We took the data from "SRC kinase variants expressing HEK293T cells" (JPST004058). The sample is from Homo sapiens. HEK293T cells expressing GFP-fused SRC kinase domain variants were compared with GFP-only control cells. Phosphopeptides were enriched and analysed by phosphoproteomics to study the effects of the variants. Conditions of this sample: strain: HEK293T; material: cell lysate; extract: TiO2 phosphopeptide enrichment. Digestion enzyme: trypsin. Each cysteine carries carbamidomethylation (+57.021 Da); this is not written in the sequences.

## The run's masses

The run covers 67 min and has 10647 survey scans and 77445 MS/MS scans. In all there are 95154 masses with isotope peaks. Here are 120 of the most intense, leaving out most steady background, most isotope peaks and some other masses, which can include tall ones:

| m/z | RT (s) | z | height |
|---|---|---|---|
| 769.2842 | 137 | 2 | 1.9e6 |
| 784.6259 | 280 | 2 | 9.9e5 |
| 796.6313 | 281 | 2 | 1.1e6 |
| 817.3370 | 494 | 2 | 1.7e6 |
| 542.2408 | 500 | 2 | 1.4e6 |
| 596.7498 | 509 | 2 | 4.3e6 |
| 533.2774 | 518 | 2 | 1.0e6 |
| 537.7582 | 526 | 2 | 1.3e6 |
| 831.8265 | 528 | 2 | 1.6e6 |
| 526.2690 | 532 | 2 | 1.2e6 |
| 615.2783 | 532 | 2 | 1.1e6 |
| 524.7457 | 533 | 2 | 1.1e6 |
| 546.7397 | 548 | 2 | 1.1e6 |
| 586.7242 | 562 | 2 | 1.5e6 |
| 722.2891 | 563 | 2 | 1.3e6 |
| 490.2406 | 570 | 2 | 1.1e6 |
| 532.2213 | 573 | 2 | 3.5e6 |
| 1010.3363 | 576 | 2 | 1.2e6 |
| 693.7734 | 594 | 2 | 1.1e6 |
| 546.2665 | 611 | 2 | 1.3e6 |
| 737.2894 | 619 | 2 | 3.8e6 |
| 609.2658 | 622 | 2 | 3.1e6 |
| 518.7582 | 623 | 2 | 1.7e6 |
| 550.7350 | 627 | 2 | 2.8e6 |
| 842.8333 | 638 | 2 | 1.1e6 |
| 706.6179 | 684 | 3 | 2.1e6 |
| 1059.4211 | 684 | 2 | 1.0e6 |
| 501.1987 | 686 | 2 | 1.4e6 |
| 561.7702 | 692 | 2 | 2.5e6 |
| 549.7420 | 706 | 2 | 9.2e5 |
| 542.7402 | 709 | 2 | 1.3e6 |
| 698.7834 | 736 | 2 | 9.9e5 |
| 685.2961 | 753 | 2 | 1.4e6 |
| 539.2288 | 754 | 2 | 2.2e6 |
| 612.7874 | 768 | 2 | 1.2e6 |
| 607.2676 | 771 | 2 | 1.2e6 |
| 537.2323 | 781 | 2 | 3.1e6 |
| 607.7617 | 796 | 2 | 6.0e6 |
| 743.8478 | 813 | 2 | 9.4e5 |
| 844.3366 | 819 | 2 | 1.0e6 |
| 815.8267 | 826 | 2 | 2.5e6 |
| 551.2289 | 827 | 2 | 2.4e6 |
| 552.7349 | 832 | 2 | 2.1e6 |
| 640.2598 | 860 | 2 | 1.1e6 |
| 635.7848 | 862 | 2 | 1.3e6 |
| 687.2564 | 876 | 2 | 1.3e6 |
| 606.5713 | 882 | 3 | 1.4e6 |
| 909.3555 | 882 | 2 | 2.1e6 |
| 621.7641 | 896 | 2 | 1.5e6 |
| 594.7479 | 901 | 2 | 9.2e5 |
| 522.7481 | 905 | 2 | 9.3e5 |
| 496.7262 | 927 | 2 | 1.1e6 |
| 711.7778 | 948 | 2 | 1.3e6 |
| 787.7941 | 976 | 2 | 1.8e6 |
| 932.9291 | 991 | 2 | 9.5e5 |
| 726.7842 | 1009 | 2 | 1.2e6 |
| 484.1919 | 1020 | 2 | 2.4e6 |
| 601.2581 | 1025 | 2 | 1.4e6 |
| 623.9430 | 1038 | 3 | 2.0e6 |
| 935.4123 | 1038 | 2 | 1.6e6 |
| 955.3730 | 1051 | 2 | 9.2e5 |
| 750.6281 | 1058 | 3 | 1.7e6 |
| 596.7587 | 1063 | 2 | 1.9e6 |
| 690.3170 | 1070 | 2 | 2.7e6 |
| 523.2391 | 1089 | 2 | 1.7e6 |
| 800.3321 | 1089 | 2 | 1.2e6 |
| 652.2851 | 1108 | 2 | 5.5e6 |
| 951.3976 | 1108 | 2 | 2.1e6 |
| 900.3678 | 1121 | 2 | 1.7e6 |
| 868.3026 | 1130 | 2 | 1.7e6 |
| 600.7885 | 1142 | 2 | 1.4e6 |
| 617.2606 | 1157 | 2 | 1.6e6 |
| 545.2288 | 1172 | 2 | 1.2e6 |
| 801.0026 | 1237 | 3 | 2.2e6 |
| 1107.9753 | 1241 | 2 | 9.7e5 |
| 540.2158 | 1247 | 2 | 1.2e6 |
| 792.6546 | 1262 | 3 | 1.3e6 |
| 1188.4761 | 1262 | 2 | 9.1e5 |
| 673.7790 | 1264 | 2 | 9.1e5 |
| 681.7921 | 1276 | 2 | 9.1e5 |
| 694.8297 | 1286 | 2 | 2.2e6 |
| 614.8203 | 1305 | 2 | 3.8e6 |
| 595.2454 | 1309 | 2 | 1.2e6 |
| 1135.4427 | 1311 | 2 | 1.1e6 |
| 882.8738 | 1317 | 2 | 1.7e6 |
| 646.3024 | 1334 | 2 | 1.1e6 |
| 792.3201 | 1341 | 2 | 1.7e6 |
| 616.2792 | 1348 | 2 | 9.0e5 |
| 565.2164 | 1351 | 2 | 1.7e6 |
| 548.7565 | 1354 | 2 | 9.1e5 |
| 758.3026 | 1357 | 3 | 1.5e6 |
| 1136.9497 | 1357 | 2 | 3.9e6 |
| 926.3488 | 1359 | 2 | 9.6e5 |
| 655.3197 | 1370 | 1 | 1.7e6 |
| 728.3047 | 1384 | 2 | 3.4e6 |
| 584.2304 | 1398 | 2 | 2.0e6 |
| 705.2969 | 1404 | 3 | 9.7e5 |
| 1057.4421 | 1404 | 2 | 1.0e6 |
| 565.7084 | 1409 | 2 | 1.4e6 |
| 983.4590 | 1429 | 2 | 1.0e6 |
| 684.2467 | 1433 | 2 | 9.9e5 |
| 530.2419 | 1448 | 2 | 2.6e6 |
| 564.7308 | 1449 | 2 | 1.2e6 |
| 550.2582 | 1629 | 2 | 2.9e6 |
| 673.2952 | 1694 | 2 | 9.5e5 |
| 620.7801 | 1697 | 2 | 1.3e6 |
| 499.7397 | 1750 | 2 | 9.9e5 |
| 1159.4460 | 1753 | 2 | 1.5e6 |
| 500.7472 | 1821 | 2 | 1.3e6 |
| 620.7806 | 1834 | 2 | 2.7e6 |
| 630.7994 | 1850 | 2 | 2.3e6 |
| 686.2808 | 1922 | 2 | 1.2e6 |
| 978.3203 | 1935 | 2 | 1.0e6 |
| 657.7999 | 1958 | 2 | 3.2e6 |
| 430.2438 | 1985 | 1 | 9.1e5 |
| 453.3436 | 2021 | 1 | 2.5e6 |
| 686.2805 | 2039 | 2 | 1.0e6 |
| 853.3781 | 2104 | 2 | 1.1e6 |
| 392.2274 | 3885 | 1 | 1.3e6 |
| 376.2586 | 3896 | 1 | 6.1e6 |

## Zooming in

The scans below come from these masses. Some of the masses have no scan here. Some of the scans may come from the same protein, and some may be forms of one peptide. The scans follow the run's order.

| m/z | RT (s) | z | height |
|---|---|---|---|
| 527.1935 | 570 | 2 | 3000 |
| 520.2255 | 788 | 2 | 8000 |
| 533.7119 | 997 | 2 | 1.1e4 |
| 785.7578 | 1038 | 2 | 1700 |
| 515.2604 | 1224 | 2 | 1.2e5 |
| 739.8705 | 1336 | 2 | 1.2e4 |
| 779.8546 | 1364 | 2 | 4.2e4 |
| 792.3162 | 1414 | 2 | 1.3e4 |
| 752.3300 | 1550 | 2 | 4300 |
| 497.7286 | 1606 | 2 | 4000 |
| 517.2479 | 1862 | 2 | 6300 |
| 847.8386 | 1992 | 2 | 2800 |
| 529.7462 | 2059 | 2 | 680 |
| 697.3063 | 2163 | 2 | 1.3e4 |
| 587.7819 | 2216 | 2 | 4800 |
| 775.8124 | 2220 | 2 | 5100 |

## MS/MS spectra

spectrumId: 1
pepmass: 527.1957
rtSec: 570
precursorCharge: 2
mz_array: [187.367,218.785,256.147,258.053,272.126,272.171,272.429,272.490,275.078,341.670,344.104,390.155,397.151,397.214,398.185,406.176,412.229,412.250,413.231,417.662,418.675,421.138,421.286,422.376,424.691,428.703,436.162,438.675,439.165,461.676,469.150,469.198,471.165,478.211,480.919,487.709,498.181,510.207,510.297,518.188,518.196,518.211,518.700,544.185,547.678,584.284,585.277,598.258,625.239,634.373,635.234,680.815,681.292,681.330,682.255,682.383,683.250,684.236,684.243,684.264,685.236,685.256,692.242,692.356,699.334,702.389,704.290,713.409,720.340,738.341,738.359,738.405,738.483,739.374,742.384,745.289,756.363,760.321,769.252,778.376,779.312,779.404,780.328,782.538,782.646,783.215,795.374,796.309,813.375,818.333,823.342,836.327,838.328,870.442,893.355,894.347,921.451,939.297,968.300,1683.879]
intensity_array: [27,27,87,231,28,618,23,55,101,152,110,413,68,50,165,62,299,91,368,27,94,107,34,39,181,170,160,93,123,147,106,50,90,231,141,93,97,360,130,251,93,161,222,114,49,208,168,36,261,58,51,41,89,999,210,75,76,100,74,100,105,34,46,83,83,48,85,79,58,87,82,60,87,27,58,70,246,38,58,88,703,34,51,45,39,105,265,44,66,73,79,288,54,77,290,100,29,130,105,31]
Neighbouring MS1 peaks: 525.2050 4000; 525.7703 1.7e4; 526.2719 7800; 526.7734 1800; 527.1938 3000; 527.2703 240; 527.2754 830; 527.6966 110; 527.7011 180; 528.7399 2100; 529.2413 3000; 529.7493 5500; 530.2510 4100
Interpreted peaks: 272.171 = y2 +PR, 439.165 = y3 +S[Phospho], 510.207 = y4 +A, 625.239 = y5 +D, 682.255 = y6 +G, 779.312 = y7 +P, 390.155 = y7^2, 836.327 = y8 +G, 418.675 = y8^2, 893.355 = y9 +G, 275.078 = b3 +CGG, 544.185 = b6 +PGD, 412.229 = y4-H3PO4, 584.284 = y6-H3PO4, 681.330 = y7-H3PO4, 738.359 = y8-H3PO4, 818.333 = y8-H2O, 795.374 = y9-H3PO4, 398.185 = y9-H3PO4^2, 438.675 = y9-NH3^2, 684.243 = b8-H3PO4, 478.211 = precursor-H3PO4^2, 518.188 = precursor-H2O^2
Likeliest peptide: CGGPGDAS[Phospho]PR
P(correct): 99%

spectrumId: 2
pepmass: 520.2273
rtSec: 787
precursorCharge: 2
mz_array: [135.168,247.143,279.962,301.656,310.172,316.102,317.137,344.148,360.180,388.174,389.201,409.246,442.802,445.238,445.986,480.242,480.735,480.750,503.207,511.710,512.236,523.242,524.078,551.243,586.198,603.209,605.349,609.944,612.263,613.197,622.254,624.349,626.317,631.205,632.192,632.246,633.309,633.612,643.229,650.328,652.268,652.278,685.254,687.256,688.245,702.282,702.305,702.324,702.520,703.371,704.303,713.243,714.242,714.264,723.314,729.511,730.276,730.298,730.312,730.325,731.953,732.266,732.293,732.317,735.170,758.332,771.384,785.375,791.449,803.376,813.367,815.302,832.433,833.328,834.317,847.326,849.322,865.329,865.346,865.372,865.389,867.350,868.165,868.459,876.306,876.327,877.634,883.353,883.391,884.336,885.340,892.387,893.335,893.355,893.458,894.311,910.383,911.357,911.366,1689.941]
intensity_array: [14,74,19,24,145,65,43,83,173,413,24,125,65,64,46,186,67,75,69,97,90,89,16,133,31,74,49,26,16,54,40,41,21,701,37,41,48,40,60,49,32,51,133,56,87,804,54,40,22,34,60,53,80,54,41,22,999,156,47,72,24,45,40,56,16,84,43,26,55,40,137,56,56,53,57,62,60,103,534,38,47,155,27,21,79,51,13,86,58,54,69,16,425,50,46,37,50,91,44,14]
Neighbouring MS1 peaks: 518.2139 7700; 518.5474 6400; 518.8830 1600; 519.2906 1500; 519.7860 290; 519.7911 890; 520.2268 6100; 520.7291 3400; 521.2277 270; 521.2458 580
Interpreted peaks: 310.172 = y2 +YK, 409.246 = y3 +V, 652.278 = y4 +Y[Phospho], 723.314 = y5 +A, 883.353 = y6 +C, 317.137 = b2 +RC, 388.174 = b3 +A, 631.205 = b4 +Y[Phospho], 316.102 = b4^2, 730.276 = b5 +V, 893.335 = b6 +Y, 613.197 = b4-H2O, 713.243 = b5-NH3, 876.306 = b6-NH3, 360.180 = a3, 603.209 = a4, 702.282 = a5, 865.346 = a6, 511.710 = precursor-NH3^2
Likeliest peptide: RCAY[Phospho]VYK
P(correct): 99%

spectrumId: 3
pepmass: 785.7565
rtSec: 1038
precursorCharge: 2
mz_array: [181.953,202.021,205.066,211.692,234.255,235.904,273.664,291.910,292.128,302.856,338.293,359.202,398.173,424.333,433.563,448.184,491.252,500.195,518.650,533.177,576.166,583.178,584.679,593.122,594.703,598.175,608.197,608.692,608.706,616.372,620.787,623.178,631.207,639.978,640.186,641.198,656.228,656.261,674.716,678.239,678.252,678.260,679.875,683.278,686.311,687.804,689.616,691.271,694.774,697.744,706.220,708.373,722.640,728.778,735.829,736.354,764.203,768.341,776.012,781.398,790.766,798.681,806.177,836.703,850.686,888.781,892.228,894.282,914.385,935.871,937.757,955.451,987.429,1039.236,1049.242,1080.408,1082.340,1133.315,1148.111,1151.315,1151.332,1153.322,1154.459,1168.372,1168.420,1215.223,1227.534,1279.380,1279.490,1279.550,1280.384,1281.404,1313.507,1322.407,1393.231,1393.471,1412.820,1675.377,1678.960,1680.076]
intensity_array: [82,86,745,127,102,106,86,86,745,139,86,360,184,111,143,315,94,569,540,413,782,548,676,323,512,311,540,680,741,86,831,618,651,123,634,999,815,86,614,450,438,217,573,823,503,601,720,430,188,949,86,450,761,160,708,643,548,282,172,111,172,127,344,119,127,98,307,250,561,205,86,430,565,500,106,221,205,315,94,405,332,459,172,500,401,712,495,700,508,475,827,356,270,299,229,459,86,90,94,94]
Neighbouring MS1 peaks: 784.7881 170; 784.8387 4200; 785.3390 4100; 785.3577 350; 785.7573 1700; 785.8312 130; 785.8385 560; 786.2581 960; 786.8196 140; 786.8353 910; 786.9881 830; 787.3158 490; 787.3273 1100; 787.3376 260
Interpreted peaks: 292.128 = y2 +LC, 205.066 = b2 +GM[Oxidation], 448.184 = b4 +KD, 678.239 = b6 +DD, 518.650 = b8^2 +Y[Phospho]D, 1151.332 = b9 +D, 576.166 = b9^2, 1279.380 = b10 +Q, 640.186 = b10^2, 674.716 = y10-H2O^2, 1133.315 = b9-H2O, 1280.384 = b10+i
Likeliest peptide: GM[Oxidation]KDDDY[Phospho]DDQLC
P(correct): 99%

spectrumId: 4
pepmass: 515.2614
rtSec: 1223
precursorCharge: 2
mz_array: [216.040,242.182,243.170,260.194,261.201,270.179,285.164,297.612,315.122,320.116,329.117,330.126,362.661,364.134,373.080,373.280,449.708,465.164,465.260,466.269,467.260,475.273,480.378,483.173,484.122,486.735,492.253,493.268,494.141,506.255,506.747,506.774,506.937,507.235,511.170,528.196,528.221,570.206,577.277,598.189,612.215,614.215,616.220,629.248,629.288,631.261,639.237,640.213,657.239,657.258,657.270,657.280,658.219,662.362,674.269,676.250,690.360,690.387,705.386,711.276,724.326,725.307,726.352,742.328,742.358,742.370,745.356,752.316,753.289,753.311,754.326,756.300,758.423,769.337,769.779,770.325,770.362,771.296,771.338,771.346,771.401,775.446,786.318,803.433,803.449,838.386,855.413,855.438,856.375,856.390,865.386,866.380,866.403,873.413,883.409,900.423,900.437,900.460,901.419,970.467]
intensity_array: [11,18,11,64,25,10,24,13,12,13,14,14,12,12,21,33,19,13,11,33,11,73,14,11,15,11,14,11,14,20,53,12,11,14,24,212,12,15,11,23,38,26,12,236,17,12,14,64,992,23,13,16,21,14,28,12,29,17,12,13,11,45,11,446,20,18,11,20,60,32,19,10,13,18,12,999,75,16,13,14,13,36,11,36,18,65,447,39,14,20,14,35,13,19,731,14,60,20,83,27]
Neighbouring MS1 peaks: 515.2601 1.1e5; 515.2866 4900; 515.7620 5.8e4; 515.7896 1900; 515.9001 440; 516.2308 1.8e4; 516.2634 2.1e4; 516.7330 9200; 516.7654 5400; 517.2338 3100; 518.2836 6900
Interpreted peaks: 260.194 = y2 +LK, 373.280 = y3 +L, 745.356 = y5 +Y[Phospho]E, 873.413 = y6 +Q, 285.164 = b2 +RQ, 528.196 = b3 +Y[Phospho], 657.239 = b4 +E, 770.325 = b5 +L, 883.409 = b6 +L, 243.170 = y2-NH3, 855.413 = y6-H2O, 856.390 = y6-NH3, 511.170 = b3-NH3, 639.237 = b4-H2O, 640.213 = b4-NH3, 320.116 = b4-H2O^2, 752.316 = b5-H2O, 753.289 = b5-NH3, 865.386 = b6-H2O, 866.380 = b6-NH3, 629.248 = a4, 742.328 = a5, 466.269 = precursor-H3PO4^2, 506.255 = precursor-H2O^2, 506.747 = precursor-NH3^2, 373.080 = int. Y[Phospho]E
Likeliest peptide: RQY[Phospho]ELLK
P(correct): 99%

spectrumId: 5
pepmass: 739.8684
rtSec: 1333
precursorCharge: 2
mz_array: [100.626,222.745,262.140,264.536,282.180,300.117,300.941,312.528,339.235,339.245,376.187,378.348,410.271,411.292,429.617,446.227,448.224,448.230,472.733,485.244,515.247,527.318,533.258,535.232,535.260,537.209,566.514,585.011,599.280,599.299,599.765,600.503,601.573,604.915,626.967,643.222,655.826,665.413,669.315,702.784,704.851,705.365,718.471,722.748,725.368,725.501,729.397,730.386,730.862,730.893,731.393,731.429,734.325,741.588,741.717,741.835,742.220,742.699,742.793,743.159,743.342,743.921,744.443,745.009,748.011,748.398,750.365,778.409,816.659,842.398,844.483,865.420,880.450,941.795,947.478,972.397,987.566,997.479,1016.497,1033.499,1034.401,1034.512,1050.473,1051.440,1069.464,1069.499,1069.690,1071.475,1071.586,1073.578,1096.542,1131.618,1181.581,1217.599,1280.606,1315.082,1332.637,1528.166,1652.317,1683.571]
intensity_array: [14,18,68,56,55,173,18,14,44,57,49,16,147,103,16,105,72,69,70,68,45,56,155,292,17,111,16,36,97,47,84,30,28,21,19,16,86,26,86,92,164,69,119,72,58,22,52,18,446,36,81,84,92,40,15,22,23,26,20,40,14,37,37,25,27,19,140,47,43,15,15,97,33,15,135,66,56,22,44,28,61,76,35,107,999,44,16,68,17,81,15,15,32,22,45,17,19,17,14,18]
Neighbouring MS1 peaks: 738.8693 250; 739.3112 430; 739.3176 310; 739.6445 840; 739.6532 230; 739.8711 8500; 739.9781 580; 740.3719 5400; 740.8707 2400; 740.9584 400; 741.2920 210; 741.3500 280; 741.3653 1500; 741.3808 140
Interpreted peaks: 262.140 = y2 +DK, 446.227 = y4 +PS, 533.258 = y5 +S, 972.397 = y8 +Y[Phospho]PV, 1069.464 = y9 +P, 535.232 = y9^2, 599.280 = y10^2 +K, 655.826 = y11^2 +L, 282.180 = b3 +APL, 410.271 = b4 +K, 750.365 = b6 +PY[Phospho], 1033.499 = b9 +PVS, 1217.599 = b11 +PS, 1332.637 = b12 +D, 515.247 = y5-H2O, 1051.440 = y9-H2O, 1016.497 = b9-NH3, 730.862 = precursor-H2O^2, 300.117 = int. PSD, 537.209 = int. PY[Phospho]PV
Likeliest peptide: APLKPY[Phospho]PVSPSDK
P(correct): 99%

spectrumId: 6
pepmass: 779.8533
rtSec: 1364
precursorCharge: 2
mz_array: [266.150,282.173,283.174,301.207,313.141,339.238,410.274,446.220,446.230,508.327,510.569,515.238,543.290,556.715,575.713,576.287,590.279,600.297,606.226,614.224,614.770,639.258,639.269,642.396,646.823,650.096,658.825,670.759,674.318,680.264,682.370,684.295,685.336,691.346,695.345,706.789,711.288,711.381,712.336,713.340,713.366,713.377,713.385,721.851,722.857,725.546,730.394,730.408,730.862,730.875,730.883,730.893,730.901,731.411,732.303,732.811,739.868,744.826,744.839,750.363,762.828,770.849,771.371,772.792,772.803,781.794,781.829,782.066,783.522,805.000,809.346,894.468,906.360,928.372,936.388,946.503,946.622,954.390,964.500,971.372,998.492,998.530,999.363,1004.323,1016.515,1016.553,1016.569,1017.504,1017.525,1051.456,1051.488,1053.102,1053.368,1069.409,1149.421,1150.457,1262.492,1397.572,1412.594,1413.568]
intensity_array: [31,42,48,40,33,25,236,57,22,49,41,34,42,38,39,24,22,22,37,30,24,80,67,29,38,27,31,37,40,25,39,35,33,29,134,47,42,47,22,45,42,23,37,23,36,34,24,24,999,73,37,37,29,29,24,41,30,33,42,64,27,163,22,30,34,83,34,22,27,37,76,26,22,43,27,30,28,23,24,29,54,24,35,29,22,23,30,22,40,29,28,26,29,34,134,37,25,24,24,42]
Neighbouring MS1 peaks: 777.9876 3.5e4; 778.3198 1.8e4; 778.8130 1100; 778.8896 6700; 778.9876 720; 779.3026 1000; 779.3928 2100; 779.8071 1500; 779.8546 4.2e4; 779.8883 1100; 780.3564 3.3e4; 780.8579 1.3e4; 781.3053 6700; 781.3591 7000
Against scan 5, this peptide measures about 79.97 Da heavier. The peaks in common include scan 5's b4, b6 and y4. Shifted by that mass, divided by the ion's charge: scan 5's b12 to 1412.594, y9 to 1149.421, y10^2 to 639.269.
Interpreted peaks: 446.220 = y4, 809.346 = y7 +PVS[Phospho], 1149.421 = y9 +PY[Phospho], 639.269 = y10^2 +K, 410.274 = b4, 750.363 = b6 +PY[Phospho], 1412.594 = b12, 706.789 = b12^2, 515.238 = y5-H3PO4, 711.381 = y7-H3PO4, 954.390 = y8-H3PO4, 1051.456 = y9-H3PO4, 590.279 = y10-H3PO4^2, 646.823 = y11-H3PO4^2, 695.345 = y12-H3PO4^2, 600.297 = b11-H3PO4^2, 730.862 = precursor-H3PO4^2, 770.849 = precursor-H2O^2, 339.238 = int. PLK
Likeliest peptide: APLKPY[Phospho]PVS[Phospho]PSDK
P(correct): 95%

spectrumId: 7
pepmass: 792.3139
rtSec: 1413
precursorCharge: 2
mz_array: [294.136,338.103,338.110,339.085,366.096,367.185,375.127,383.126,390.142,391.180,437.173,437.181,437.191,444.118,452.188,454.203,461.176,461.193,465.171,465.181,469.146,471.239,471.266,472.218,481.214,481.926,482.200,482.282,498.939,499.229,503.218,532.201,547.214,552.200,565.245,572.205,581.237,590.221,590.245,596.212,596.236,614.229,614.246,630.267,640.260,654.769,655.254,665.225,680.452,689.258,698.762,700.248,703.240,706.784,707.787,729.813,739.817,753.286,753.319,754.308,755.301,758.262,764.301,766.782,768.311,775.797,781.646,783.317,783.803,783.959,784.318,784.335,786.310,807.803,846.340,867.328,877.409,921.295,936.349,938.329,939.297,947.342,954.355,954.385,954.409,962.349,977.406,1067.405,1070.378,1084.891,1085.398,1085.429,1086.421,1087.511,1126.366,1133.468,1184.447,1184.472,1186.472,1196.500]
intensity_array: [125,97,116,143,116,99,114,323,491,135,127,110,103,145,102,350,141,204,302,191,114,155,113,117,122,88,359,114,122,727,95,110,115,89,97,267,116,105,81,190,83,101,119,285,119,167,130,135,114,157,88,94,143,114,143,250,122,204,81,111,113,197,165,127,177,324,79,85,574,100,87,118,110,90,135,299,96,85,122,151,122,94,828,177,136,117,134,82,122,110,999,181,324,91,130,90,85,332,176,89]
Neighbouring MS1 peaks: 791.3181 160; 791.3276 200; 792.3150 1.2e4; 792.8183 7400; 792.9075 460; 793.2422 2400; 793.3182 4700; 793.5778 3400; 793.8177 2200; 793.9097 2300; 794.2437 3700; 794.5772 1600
Interpreted peaks: 390.142 = y2 +Y[Phospho]K, 461.176 = y3 +A, 590.221 = y4 +E, 753.286 = y5 +Y, 867.328 = y6 +N, 954.355 = y7 +S, 1085.398 = y8 +M, 1184.472 = y9 +V, 706.784 = y11^2 +NN, 499.229 = b5, 630.267 = b6 +M, 572.205 = y4-H2O, 936.349 = y7-H2O, 1067.405 = y8-H2O, 383.126 = b4-NH3, 481.214 = b5-H2O, 482.200 = b5-NH3, 783.317 = precursor-H2O^2, 783.803 = precursor-NH3^2, 444.118 = int. EAY[Phospho]
Likeliest peptide: GNNNVMSNYEAY[Phospho]K
P(correct): 99%

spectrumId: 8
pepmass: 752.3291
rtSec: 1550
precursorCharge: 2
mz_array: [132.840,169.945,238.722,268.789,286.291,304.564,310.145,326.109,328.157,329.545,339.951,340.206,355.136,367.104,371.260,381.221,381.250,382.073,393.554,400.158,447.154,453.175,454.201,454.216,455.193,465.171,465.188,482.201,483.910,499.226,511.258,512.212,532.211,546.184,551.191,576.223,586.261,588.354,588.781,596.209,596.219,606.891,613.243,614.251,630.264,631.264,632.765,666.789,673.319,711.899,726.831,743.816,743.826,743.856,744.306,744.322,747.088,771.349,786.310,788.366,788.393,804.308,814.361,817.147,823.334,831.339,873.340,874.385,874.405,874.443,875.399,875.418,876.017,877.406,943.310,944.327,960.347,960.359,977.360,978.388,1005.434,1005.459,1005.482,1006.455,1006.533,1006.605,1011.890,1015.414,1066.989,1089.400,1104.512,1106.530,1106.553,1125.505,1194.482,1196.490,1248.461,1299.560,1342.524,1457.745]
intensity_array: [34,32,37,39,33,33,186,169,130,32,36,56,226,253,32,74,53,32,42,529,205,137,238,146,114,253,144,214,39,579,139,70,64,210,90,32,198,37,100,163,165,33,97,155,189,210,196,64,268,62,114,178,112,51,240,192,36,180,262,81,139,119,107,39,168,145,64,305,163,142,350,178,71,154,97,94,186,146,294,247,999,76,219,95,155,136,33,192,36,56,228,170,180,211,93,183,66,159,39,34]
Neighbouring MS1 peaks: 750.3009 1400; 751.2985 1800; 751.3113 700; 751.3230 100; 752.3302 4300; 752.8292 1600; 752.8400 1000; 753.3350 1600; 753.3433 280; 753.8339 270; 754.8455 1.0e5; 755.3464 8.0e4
Compared with scan 7, the neutral mass is about 79.97 Da lighter. The peaks in common include scan 7's b5 and b6. Moved by the same mass, divided by the ion's charge: scan 7's y5 to 673.319, y7 to 874.385, y8 to 1005.434, y9 to 1104.512, y11^2 to 666.789.
Interpreted peaks: 381.221 = y3 +AYK, 673.319 = y5 +YE, 874.385 = y7 +SN, 1005.434 = y8 +M, 1104.512 = y9 +V, 666.789 = y11^2 +NN, 400.158 = b4, 499.226 = b5 +V, 630.264 = b6 +M, 831.339 = b8 +SN, 1194.482 = b11 +YEA, 482.201 = b5-NH3, 613.243 = b6-NH3, 977.360 = b9-NH3, 743.816 = precursor-NH3^2
Likeliest peptide: GNNNVMSNYEAYK
P(correct): 98%

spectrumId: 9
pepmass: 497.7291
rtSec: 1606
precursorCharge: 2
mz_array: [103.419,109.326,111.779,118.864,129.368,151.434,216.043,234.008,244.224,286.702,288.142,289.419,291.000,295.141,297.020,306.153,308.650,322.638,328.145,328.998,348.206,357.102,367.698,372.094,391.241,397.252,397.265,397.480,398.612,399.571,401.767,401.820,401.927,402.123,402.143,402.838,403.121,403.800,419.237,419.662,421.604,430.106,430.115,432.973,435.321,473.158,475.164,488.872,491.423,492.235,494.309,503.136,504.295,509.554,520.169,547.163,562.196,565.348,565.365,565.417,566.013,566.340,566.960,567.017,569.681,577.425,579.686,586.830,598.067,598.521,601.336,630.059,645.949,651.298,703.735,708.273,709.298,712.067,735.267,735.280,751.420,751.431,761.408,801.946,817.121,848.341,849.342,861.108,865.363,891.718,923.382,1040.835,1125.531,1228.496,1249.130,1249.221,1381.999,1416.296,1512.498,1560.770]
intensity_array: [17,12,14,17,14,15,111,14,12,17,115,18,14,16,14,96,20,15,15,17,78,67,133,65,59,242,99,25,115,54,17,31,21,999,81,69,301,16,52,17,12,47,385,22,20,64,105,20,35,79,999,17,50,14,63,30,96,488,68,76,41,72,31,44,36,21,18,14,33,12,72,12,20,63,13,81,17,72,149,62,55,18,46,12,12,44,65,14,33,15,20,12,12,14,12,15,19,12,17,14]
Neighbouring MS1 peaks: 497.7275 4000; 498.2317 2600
Interpreted peaks: 397.252 = y3 +HIK, 494.309 = y4 +P, 565.348 = y5 +A, 751.420 = y6 +W, 430.115 = b2 +Y[Phospho]W, 735.267 = b5 +APH, 848.341 = b6 +I, 367.698 = y6-NH3^2, 216.043 = a1, 402.123 = a2, 473.158 = a3, 306.153 = int. APH, 419.237 = int. APHI, 492.235 = int. WAPH
Likeliest peptide: Y[Phospho]WAPHIK
P(correct): 90%

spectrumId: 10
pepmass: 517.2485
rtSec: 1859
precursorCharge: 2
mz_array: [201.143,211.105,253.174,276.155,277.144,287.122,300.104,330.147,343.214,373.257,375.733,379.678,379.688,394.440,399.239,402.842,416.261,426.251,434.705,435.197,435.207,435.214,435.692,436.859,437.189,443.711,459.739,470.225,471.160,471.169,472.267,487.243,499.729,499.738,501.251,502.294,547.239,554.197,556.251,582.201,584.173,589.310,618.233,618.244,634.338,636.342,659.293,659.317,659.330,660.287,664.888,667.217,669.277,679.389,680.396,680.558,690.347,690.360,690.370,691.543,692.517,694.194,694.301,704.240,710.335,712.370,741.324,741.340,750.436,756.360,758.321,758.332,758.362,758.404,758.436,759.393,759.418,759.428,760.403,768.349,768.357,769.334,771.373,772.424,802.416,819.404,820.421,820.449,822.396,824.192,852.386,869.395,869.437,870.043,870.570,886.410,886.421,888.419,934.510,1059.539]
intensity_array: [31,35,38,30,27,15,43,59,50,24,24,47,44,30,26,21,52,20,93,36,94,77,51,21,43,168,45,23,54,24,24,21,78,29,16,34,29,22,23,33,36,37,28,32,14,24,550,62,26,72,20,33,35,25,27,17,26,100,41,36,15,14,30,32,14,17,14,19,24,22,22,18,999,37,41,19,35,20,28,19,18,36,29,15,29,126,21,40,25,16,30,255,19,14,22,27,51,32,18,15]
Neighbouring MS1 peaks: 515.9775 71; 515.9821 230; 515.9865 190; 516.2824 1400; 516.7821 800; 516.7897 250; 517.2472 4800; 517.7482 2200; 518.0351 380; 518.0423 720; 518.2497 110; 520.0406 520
Interpreted peaks: 416.261 = y3 +QLR, 659.293 = y4 +Y[Phospho], 330.147 = y4^2, 758.362 = y5 +V, 379.688 = y5^2, 886.421 = y6 +Q, 443.711 = y6^2, 618.233 = b4, 399.239 = y3-NH3, 741.340 = y5-NH3, 869.395 = y6-NH3, 435.197 = y6-NH3^2
Likeliest peptide: FQVY[Phospho]QLR
P(correct): 95%

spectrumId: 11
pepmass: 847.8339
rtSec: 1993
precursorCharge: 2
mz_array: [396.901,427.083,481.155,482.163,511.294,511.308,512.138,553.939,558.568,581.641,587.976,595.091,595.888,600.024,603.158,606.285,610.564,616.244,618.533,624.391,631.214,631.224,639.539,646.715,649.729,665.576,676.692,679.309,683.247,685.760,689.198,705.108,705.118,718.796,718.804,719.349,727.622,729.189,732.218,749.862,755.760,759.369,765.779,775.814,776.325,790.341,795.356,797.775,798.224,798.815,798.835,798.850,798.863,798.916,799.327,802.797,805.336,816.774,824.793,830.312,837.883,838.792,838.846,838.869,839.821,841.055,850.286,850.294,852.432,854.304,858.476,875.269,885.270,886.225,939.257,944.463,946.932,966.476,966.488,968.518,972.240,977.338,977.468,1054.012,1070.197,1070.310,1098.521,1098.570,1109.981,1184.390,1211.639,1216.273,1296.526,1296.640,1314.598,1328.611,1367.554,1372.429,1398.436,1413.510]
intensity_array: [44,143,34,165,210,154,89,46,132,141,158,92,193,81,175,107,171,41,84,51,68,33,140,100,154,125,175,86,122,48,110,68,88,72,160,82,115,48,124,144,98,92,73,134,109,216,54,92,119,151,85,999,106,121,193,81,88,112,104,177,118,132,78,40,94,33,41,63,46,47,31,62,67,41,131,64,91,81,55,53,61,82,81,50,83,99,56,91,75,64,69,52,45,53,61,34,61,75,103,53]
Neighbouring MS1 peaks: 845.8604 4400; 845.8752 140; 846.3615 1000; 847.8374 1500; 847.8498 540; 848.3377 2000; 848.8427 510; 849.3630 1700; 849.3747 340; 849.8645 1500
Interpreted peaks: 511.294 = y4, 624.391 = y5 +I, 966.476 = y7 +Y[Phospho]V, 606.285 = y10^2 +GGM, 427.083 = b4, 729.189 = b8, 972.240 = b9 +Y[Phospho], 1184.390 = b11 +VI, 631.214 = b8-H3PO4, 765.779 = b14-H2O^2, 798.850 = precursor-H3PO4^2, 838.846 = precursor-H2O^2
Likeliest peptide: S[Phospho]GDSGGGMY[Phospho]VINLHK
P(correct): 50%
Other candidates: SGDS[Phospho]GGGMY[Phospho]VINLHK (40%)
Too few site-determining ions to place the modification firmly.

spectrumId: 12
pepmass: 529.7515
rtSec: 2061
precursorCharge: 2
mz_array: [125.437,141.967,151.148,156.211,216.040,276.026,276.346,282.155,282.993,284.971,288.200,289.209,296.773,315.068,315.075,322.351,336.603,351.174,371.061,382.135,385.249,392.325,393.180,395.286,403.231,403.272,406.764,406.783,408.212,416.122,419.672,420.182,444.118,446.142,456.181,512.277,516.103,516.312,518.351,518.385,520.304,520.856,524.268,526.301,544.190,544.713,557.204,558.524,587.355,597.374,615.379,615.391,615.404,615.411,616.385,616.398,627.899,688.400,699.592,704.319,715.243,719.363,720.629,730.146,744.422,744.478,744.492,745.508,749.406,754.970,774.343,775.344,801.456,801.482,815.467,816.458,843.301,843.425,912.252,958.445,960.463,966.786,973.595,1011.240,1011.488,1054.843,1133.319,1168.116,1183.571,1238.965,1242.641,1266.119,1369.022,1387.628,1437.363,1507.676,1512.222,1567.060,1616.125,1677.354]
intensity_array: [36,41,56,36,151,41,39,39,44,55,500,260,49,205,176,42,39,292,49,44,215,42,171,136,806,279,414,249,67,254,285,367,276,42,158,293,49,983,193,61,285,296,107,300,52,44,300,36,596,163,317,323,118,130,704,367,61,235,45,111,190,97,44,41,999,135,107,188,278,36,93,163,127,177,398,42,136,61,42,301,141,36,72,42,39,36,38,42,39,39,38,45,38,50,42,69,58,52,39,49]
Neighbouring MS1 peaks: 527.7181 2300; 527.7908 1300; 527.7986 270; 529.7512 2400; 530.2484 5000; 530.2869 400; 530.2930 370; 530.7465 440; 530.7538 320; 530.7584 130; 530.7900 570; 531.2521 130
Interpreted peaks: 288.200 = y2 +LR, 403.231 = y3 +D, 516.312 = y4 +L, 615.379 = y5 +V, 744.422 = y6 +E, 815.467 = y7 +A, 315.075 = b2 +Y[Phospho]A, 444.118 = b3 +E, 597.374 = y5-H2O, 216.040 = a1, 416.122 = a3
Likeliest peptide: Y[Phospho]AEVLDLR
P(correct): 99%

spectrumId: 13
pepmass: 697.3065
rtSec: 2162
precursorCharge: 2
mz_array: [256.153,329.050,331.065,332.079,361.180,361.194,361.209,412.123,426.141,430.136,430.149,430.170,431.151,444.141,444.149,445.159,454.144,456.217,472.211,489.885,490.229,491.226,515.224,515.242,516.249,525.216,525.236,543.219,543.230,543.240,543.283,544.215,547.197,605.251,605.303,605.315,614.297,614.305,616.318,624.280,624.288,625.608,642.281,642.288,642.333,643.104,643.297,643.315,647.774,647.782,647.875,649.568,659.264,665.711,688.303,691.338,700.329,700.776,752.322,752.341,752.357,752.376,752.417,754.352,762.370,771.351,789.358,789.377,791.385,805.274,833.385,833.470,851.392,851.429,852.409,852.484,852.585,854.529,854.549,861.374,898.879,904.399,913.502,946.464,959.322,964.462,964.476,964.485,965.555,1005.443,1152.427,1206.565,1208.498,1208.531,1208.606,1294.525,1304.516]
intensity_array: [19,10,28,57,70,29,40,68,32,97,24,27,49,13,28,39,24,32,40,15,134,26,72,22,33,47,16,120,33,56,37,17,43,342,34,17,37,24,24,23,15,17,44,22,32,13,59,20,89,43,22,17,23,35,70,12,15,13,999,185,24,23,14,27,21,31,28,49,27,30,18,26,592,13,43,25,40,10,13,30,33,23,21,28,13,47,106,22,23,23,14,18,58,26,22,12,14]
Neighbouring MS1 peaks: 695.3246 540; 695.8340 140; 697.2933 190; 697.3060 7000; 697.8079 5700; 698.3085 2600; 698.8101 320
Interpreted peaks: 361.180 = y3 +ADR, 490.229 = y4 +E, 605.251 = y5 +D, 752.322 = y6 +F, 851.392 = y7 +V, 964.476 = y8 +L, 1294.525 = y10 +SY[Phospho], 647.774 = y10^2, 430.136 = b3 +VSY[Phospho], 543.219 = b4 +L, 642.288 = b5 +V, 789.358 = b6 +F, 904.399 = b7 +D, 472.211 = y4-H2O, 833.385 = y7-H2O, 946.464 = y8-H2O, 412.123 = b3-H2O, 525.216 = b4-H2O, 624.280 = b5-H2O, 771.351 = b6-H2O, 515.224 = a4, 614.297 = a5, 688.303 = precursor-H2O^2
Likeliest peptide: VSY[Phospho]LVFDEADR
P(correct): 99%

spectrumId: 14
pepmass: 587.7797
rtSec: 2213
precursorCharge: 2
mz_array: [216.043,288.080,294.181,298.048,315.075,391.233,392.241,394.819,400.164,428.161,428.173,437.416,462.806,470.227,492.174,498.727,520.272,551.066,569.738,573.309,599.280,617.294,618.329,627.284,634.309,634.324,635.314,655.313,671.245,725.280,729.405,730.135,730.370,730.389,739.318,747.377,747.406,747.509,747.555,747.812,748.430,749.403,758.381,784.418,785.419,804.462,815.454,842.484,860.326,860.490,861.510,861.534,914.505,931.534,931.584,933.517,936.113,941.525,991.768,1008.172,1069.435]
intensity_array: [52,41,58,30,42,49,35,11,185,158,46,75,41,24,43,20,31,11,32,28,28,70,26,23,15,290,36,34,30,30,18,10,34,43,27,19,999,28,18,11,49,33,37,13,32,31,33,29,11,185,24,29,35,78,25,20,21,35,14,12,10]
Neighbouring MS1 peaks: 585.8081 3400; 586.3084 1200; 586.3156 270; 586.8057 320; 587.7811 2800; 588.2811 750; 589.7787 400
Interpreted peaks: 294.181 = y2 +FK, 391.233 = y3 +P, 520.272 = y4 +E, 634.324 = y5 +N, 747.406 = y6 +L, 860.490 = y7 +I, 931.534 = y8 +A, 315.075 = b2 +Y[Phospho]A, 428.161 = b3 +I, 617.294 = y5-NH3, 729.405 = y6-H2O, 730.370 = y6-NH3, 842.484 = y7-H2O, 914.505 = y8-NH3, 216.043 = a1, 400.164 = a3
Likeliest peptide: Y[Phospho]AILNEPFK
P(correct): 99%

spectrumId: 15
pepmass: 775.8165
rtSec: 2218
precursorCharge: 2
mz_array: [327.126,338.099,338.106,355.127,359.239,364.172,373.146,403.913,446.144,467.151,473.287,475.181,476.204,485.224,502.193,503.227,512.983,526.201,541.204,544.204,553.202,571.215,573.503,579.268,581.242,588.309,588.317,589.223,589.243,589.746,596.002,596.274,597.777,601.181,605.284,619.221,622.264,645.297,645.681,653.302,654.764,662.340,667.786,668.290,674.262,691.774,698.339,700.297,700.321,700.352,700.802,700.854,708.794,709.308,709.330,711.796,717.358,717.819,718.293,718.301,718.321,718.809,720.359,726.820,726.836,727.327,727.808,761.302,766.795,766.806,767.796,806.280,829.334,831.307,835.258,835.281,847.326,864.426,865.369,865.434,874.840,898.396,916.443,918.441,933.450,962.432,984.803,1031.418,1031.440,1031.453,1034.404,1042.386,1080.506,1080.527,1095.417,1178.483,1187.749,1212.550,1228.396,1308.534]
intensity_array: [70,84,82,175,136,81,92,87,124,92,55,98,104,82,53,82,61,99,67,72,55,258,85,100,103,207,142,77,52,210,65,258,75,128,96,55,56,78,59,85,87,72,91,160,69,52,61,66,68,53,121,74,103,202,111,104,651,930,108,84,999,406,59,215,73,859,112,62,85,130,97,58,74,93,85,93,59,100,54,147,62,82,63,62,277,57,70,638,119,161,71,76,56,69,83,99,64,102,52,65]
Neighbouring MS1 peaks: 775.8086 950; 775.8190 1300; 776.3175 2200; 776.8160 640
Interpreted peaks: 359.239 = y3 +AIR, 473.287 = y4 +N, 588.309 = y5 +D, 717.358 = y6 +E, 864.426 = y7 +F, 1031.418 = y8 +S[Phospho], 1178.483 = y9 +F, 589.746 = y9^2, 700.321 = y6-NH3, 933.450 = y8-H3PO4, 1080.506 = y9-H3PO4, 605.284 = y10-H3PO4^2, 355.127 = b3-H2O, 502.193 = b4-H2O, 589.223 = b5-H3PO4, 726.820 = precursor-H3PO4^2, 766.806 = precursor-H2O^2
Likeliest peptide: ENEFS[Phospho]FEDNAIR
P(correct): 99%

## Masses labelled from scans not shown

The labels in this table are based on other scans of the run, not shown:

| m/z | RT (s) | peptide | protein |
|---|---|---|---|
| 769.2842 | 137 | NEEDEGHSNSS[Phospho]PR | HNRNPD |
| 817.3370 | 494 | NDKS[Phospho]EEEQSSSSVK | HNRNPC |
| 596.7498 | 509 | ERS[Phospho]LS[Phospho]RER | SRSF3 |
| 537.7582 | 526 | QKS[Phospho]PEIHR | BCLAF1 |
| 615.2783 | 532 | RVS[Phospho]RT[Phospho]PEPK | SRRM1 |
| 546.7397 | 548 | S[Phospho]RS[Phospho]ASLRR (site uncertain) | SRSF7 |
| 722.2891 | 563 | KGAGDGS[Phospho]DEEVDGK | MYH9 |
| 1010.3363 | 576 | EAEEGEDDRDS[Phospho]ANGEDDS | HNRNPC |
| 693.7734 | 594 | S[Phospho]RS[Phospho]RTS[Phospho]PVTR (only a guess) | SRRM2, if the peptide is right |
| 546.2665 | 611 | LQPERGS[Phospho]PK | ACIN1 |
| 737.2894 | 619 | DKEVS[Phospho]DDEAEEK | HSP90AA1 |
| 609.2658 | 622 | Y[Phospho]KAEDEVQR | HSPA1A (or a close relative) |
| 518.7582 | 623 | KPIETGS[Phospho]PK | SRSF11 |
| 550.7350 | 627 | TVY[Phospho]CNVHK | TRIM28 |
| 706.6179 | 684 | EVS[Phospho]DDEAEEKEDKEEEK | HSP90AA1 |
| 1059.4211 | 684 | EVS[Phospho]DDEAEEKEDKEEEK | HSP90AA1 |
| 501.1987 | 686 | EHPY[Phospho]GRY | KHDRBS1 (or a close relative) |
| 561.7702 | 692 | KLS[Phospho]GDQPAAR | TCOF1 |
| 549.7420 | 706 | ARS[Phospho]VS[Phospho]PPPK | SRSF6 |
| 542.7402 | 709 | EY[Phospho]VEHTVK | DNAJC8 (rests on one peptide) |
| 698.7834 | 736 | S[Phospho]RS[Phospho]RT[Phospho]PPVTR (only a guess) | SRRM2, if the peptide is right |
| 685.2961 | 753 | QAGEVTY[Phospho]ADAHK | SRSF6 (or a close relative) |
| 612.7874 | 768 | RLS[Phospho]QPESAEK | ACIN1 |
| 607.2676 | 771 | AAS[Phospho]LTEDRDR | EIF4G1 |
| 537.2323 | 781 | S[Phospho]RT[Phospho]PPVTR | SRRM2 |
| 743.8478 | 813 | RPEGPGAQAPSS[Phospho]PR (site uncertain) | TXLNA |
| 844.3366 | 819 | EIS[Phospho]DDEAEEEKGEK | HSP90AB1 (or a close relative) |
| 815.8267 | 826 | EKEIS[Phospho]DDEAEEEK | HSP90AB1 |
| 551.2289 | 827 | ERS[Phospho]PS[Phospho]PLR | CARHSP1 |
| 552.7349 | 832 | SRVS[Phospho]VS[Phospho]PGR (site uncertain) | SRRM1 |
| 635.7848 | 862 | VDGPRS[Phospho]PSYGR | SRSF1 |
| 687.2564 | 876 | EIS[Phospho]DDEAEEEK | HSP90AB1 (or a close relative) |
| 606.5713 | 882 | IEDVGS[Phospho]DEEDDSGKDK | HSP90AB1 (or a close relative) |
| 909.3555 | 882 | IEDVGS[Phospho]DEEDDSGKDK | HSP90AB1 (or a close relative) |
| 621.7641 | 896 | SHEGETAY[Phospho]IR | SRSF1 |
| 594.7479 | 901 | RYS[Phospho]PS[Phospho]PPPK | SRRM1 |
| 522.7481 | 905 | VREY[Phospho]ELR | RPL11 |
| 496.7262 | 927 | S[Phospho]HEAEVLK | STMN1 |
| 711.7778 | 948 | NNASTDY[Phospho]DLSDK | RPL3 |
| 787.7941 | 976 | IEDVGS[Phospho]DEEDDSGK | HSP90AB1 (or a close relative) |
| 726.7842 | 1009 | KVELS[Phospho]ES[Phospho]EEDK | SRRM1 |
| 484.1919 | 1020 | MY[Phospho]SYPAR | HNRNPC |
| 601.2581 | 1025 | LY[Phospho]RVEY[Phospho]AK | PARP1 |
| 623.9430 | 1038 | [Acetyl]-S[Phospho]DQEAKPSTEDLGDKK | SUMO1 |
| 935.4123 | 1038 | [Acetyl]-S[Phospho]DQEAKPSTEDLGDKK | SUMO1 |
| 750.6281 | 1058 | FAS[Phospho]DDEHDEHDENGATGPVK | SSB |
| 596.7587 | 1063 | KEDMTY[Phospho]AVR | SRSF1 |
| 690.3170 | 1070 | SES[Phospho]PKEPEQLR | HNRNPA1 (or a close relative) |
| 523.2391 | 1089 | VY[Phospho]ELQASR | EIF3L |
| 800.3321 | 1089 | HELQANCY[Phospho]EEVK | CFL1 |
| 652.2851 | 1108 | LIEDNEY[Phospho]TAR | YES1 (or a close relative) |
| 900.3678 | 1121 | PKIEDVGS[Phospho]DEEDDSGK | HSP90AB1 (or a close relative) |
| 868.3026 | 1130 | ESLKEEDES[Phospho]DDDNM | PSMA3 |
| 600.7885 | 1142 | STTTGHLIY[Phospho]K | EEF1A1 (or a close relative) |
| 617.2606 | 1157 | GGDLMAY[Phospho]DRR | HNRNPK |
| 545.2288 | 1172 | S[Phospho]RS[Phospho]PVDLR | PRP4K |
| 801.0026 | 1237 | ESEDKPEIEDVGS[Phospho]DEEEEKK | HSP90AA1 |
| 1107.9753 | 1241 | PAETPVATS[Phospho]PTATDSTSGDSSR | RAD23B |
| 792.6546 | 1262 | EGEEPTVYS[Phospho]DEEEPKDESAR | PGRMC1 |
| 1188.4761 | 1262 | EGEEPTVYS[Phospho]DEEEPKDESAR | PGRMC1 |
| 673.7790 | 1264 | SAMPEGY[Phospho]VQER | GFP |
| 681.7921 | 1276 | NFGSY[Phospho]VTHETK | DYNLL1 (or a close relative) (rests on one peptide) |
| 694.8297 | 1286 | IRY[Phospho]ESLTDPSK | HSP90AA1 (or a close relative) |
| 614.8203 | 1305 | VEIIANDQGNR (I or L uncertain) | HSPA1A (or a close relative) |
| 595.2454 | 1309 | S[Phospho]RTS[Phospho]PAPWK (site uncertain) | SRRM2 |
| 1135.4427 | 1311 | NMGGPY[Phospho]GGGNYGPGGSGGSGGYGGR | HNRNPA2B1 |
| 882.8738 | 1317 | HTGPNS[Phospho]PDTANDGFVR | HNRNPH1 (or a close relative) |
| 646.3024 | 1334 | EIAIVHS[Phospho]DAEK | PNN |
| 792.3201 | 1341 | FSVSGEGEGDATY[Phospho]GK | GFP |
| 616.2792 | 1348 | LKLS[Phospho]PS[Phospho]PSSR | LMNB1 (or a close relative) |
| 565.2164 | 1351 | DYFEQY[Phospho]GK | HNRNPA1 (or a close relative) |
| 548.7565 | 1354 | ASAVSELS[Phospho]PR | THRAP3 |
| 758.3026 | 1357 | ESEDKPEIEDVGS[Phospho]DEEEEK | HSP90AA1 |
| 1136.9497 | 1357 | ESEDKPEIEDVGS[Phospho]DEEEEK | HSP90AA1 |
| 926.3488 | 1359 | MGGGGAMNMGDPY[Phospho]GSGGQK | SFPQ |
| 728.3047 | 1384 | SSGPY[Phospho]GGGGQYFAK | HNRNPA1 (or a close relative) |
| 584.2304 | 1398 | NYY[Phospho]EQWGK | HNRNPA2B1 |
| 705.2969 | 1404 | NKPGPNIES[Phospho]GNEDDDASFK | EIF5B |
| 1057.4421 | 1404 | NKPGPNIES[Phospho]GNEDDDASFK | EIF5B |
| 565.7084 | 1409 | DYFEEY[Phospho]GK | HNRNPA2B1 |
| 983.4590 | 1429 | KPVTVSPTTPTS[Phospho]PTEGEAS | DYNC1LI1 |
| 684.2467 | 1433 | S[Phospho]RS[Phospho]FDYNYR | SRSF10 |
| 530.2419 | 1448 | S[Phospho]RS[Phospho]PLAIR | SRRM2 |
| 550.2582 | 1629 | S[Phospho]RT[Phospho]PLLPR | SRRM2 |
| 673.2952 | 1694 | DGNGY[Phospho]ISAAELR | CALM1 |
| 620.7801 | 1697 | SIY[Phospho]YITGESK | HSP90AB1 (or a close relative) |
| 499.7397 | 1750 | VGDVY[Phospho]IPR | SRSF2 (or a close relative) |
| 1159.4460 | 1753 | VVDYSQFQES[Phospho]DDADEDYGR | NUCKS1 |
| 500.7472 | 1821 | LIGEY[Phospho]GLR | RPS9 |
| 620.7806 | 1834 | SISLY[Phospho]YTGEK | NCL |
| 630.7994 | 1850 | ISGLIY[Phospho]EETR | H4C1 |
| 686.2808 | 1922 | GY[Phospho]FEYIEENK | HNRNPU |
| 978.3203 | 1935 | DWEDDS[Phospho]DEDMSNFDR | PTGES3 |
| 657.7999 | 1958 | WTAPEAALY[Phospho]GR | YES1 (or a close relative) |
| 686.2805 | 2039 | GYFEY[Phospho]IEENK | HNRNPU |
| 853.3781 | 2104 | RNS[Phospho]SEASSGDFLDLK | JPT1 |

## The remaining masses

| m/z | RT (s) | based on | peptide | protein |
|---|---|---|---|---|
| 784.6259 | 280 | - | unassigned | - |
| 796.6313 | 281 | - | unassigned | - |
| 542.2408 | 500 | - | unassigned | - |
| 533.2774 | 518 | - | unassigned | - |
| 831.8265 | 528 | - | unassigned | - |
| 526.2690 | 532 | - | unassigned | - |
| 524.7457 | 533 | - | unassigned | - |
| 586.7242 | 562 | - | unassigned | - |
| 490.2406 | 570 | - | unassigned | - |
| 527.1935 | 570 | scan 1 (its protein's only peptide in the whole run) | CGGPGDAS[Phospho]PR | WEE1 (rests on one peptide) |
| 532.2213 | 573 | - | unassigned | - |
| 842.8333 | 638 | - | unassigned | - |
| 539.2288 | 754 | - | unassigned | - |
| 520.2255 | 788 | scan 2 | RCAY[Phospho]VYK | RPL35A |
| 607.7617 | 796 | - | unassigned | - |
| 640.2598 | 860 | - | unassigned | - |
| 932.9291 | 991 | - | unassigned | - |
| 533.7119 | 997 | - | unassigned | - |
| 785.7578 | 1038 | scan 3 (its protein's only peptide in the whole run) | GM[Oxidation]KDDDY[Phospho]DDQLC | ARRB2 (rests on one peptide) |
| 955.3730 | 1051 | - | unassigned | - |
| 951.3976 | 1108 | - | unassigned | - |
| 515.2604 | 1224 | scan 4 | RQY[Phospho]ELLK | KIF4A (or a close relative) |
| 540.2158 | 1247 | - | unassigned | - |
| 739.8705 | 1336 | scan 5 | APLKPY[Phospho]PVSPSDK | IARS1 |
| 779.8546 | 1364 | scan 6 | APLKPY[Phospho]PVS[Phospho]PSDK | IARS1 |
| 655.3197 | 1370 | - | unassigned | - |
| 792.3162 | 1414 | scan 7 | GNNNVMSNYEAY[Phospho]K | DDX42 |
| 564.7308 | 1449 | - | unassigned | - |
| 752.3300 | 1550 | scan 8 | GNNNVMSNYEAYK | DDX42 |
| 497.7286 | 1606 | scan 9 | Y[Phospho]WAPHIK | AQR |
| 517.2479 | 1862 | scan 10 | FQVY[Phospho]QLR | POLR1A |
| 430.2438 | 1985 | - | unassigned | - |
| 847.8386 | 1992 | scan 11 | S[Phospho]GDSGGGMY[Phospho]VINLHK (site uncertain) | POLR3C |
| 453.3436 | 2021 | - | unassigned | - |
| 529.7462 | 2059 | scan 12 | Y[Phospho]AEVLDLR | POLR1A |
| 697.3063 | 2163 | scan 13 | VSY[Phospho]LVFDEADR | DDX42 |
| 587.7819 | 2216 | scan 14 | Y[Phospho]AILNEPFK | CHD4 |
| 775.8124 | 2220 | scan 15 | ENEFS[Phospho]FEDNAIR | CHD4 (or a close relative) |
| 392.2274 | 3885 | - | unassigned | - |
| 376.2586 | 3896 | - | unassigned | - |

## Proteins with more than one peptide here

- Scans 7, 8 and 13: 2 peptides of ATP-dependent RNA helicase DDX42 (DDX42, Q86XP3). These scans cover residues 401-411 and 674-686 of its 938 residues.
- Scans 10 and 12: 2 peptides of DNA-directed RNA polymerase I subunit RPA1 (POLR1A, O95602). These scans cover residues 1312-1318 and 1591-1598 of its 1720 residues.
- Scans 14 and 15: 2 peptides of Chromodomain-helicase-DNA-binding protein 4 (CHD4, Q14839). These scans cover residues 818-829 and 1758-1766 of its 1912 residues. 1 of the peptides could also come from a close relative.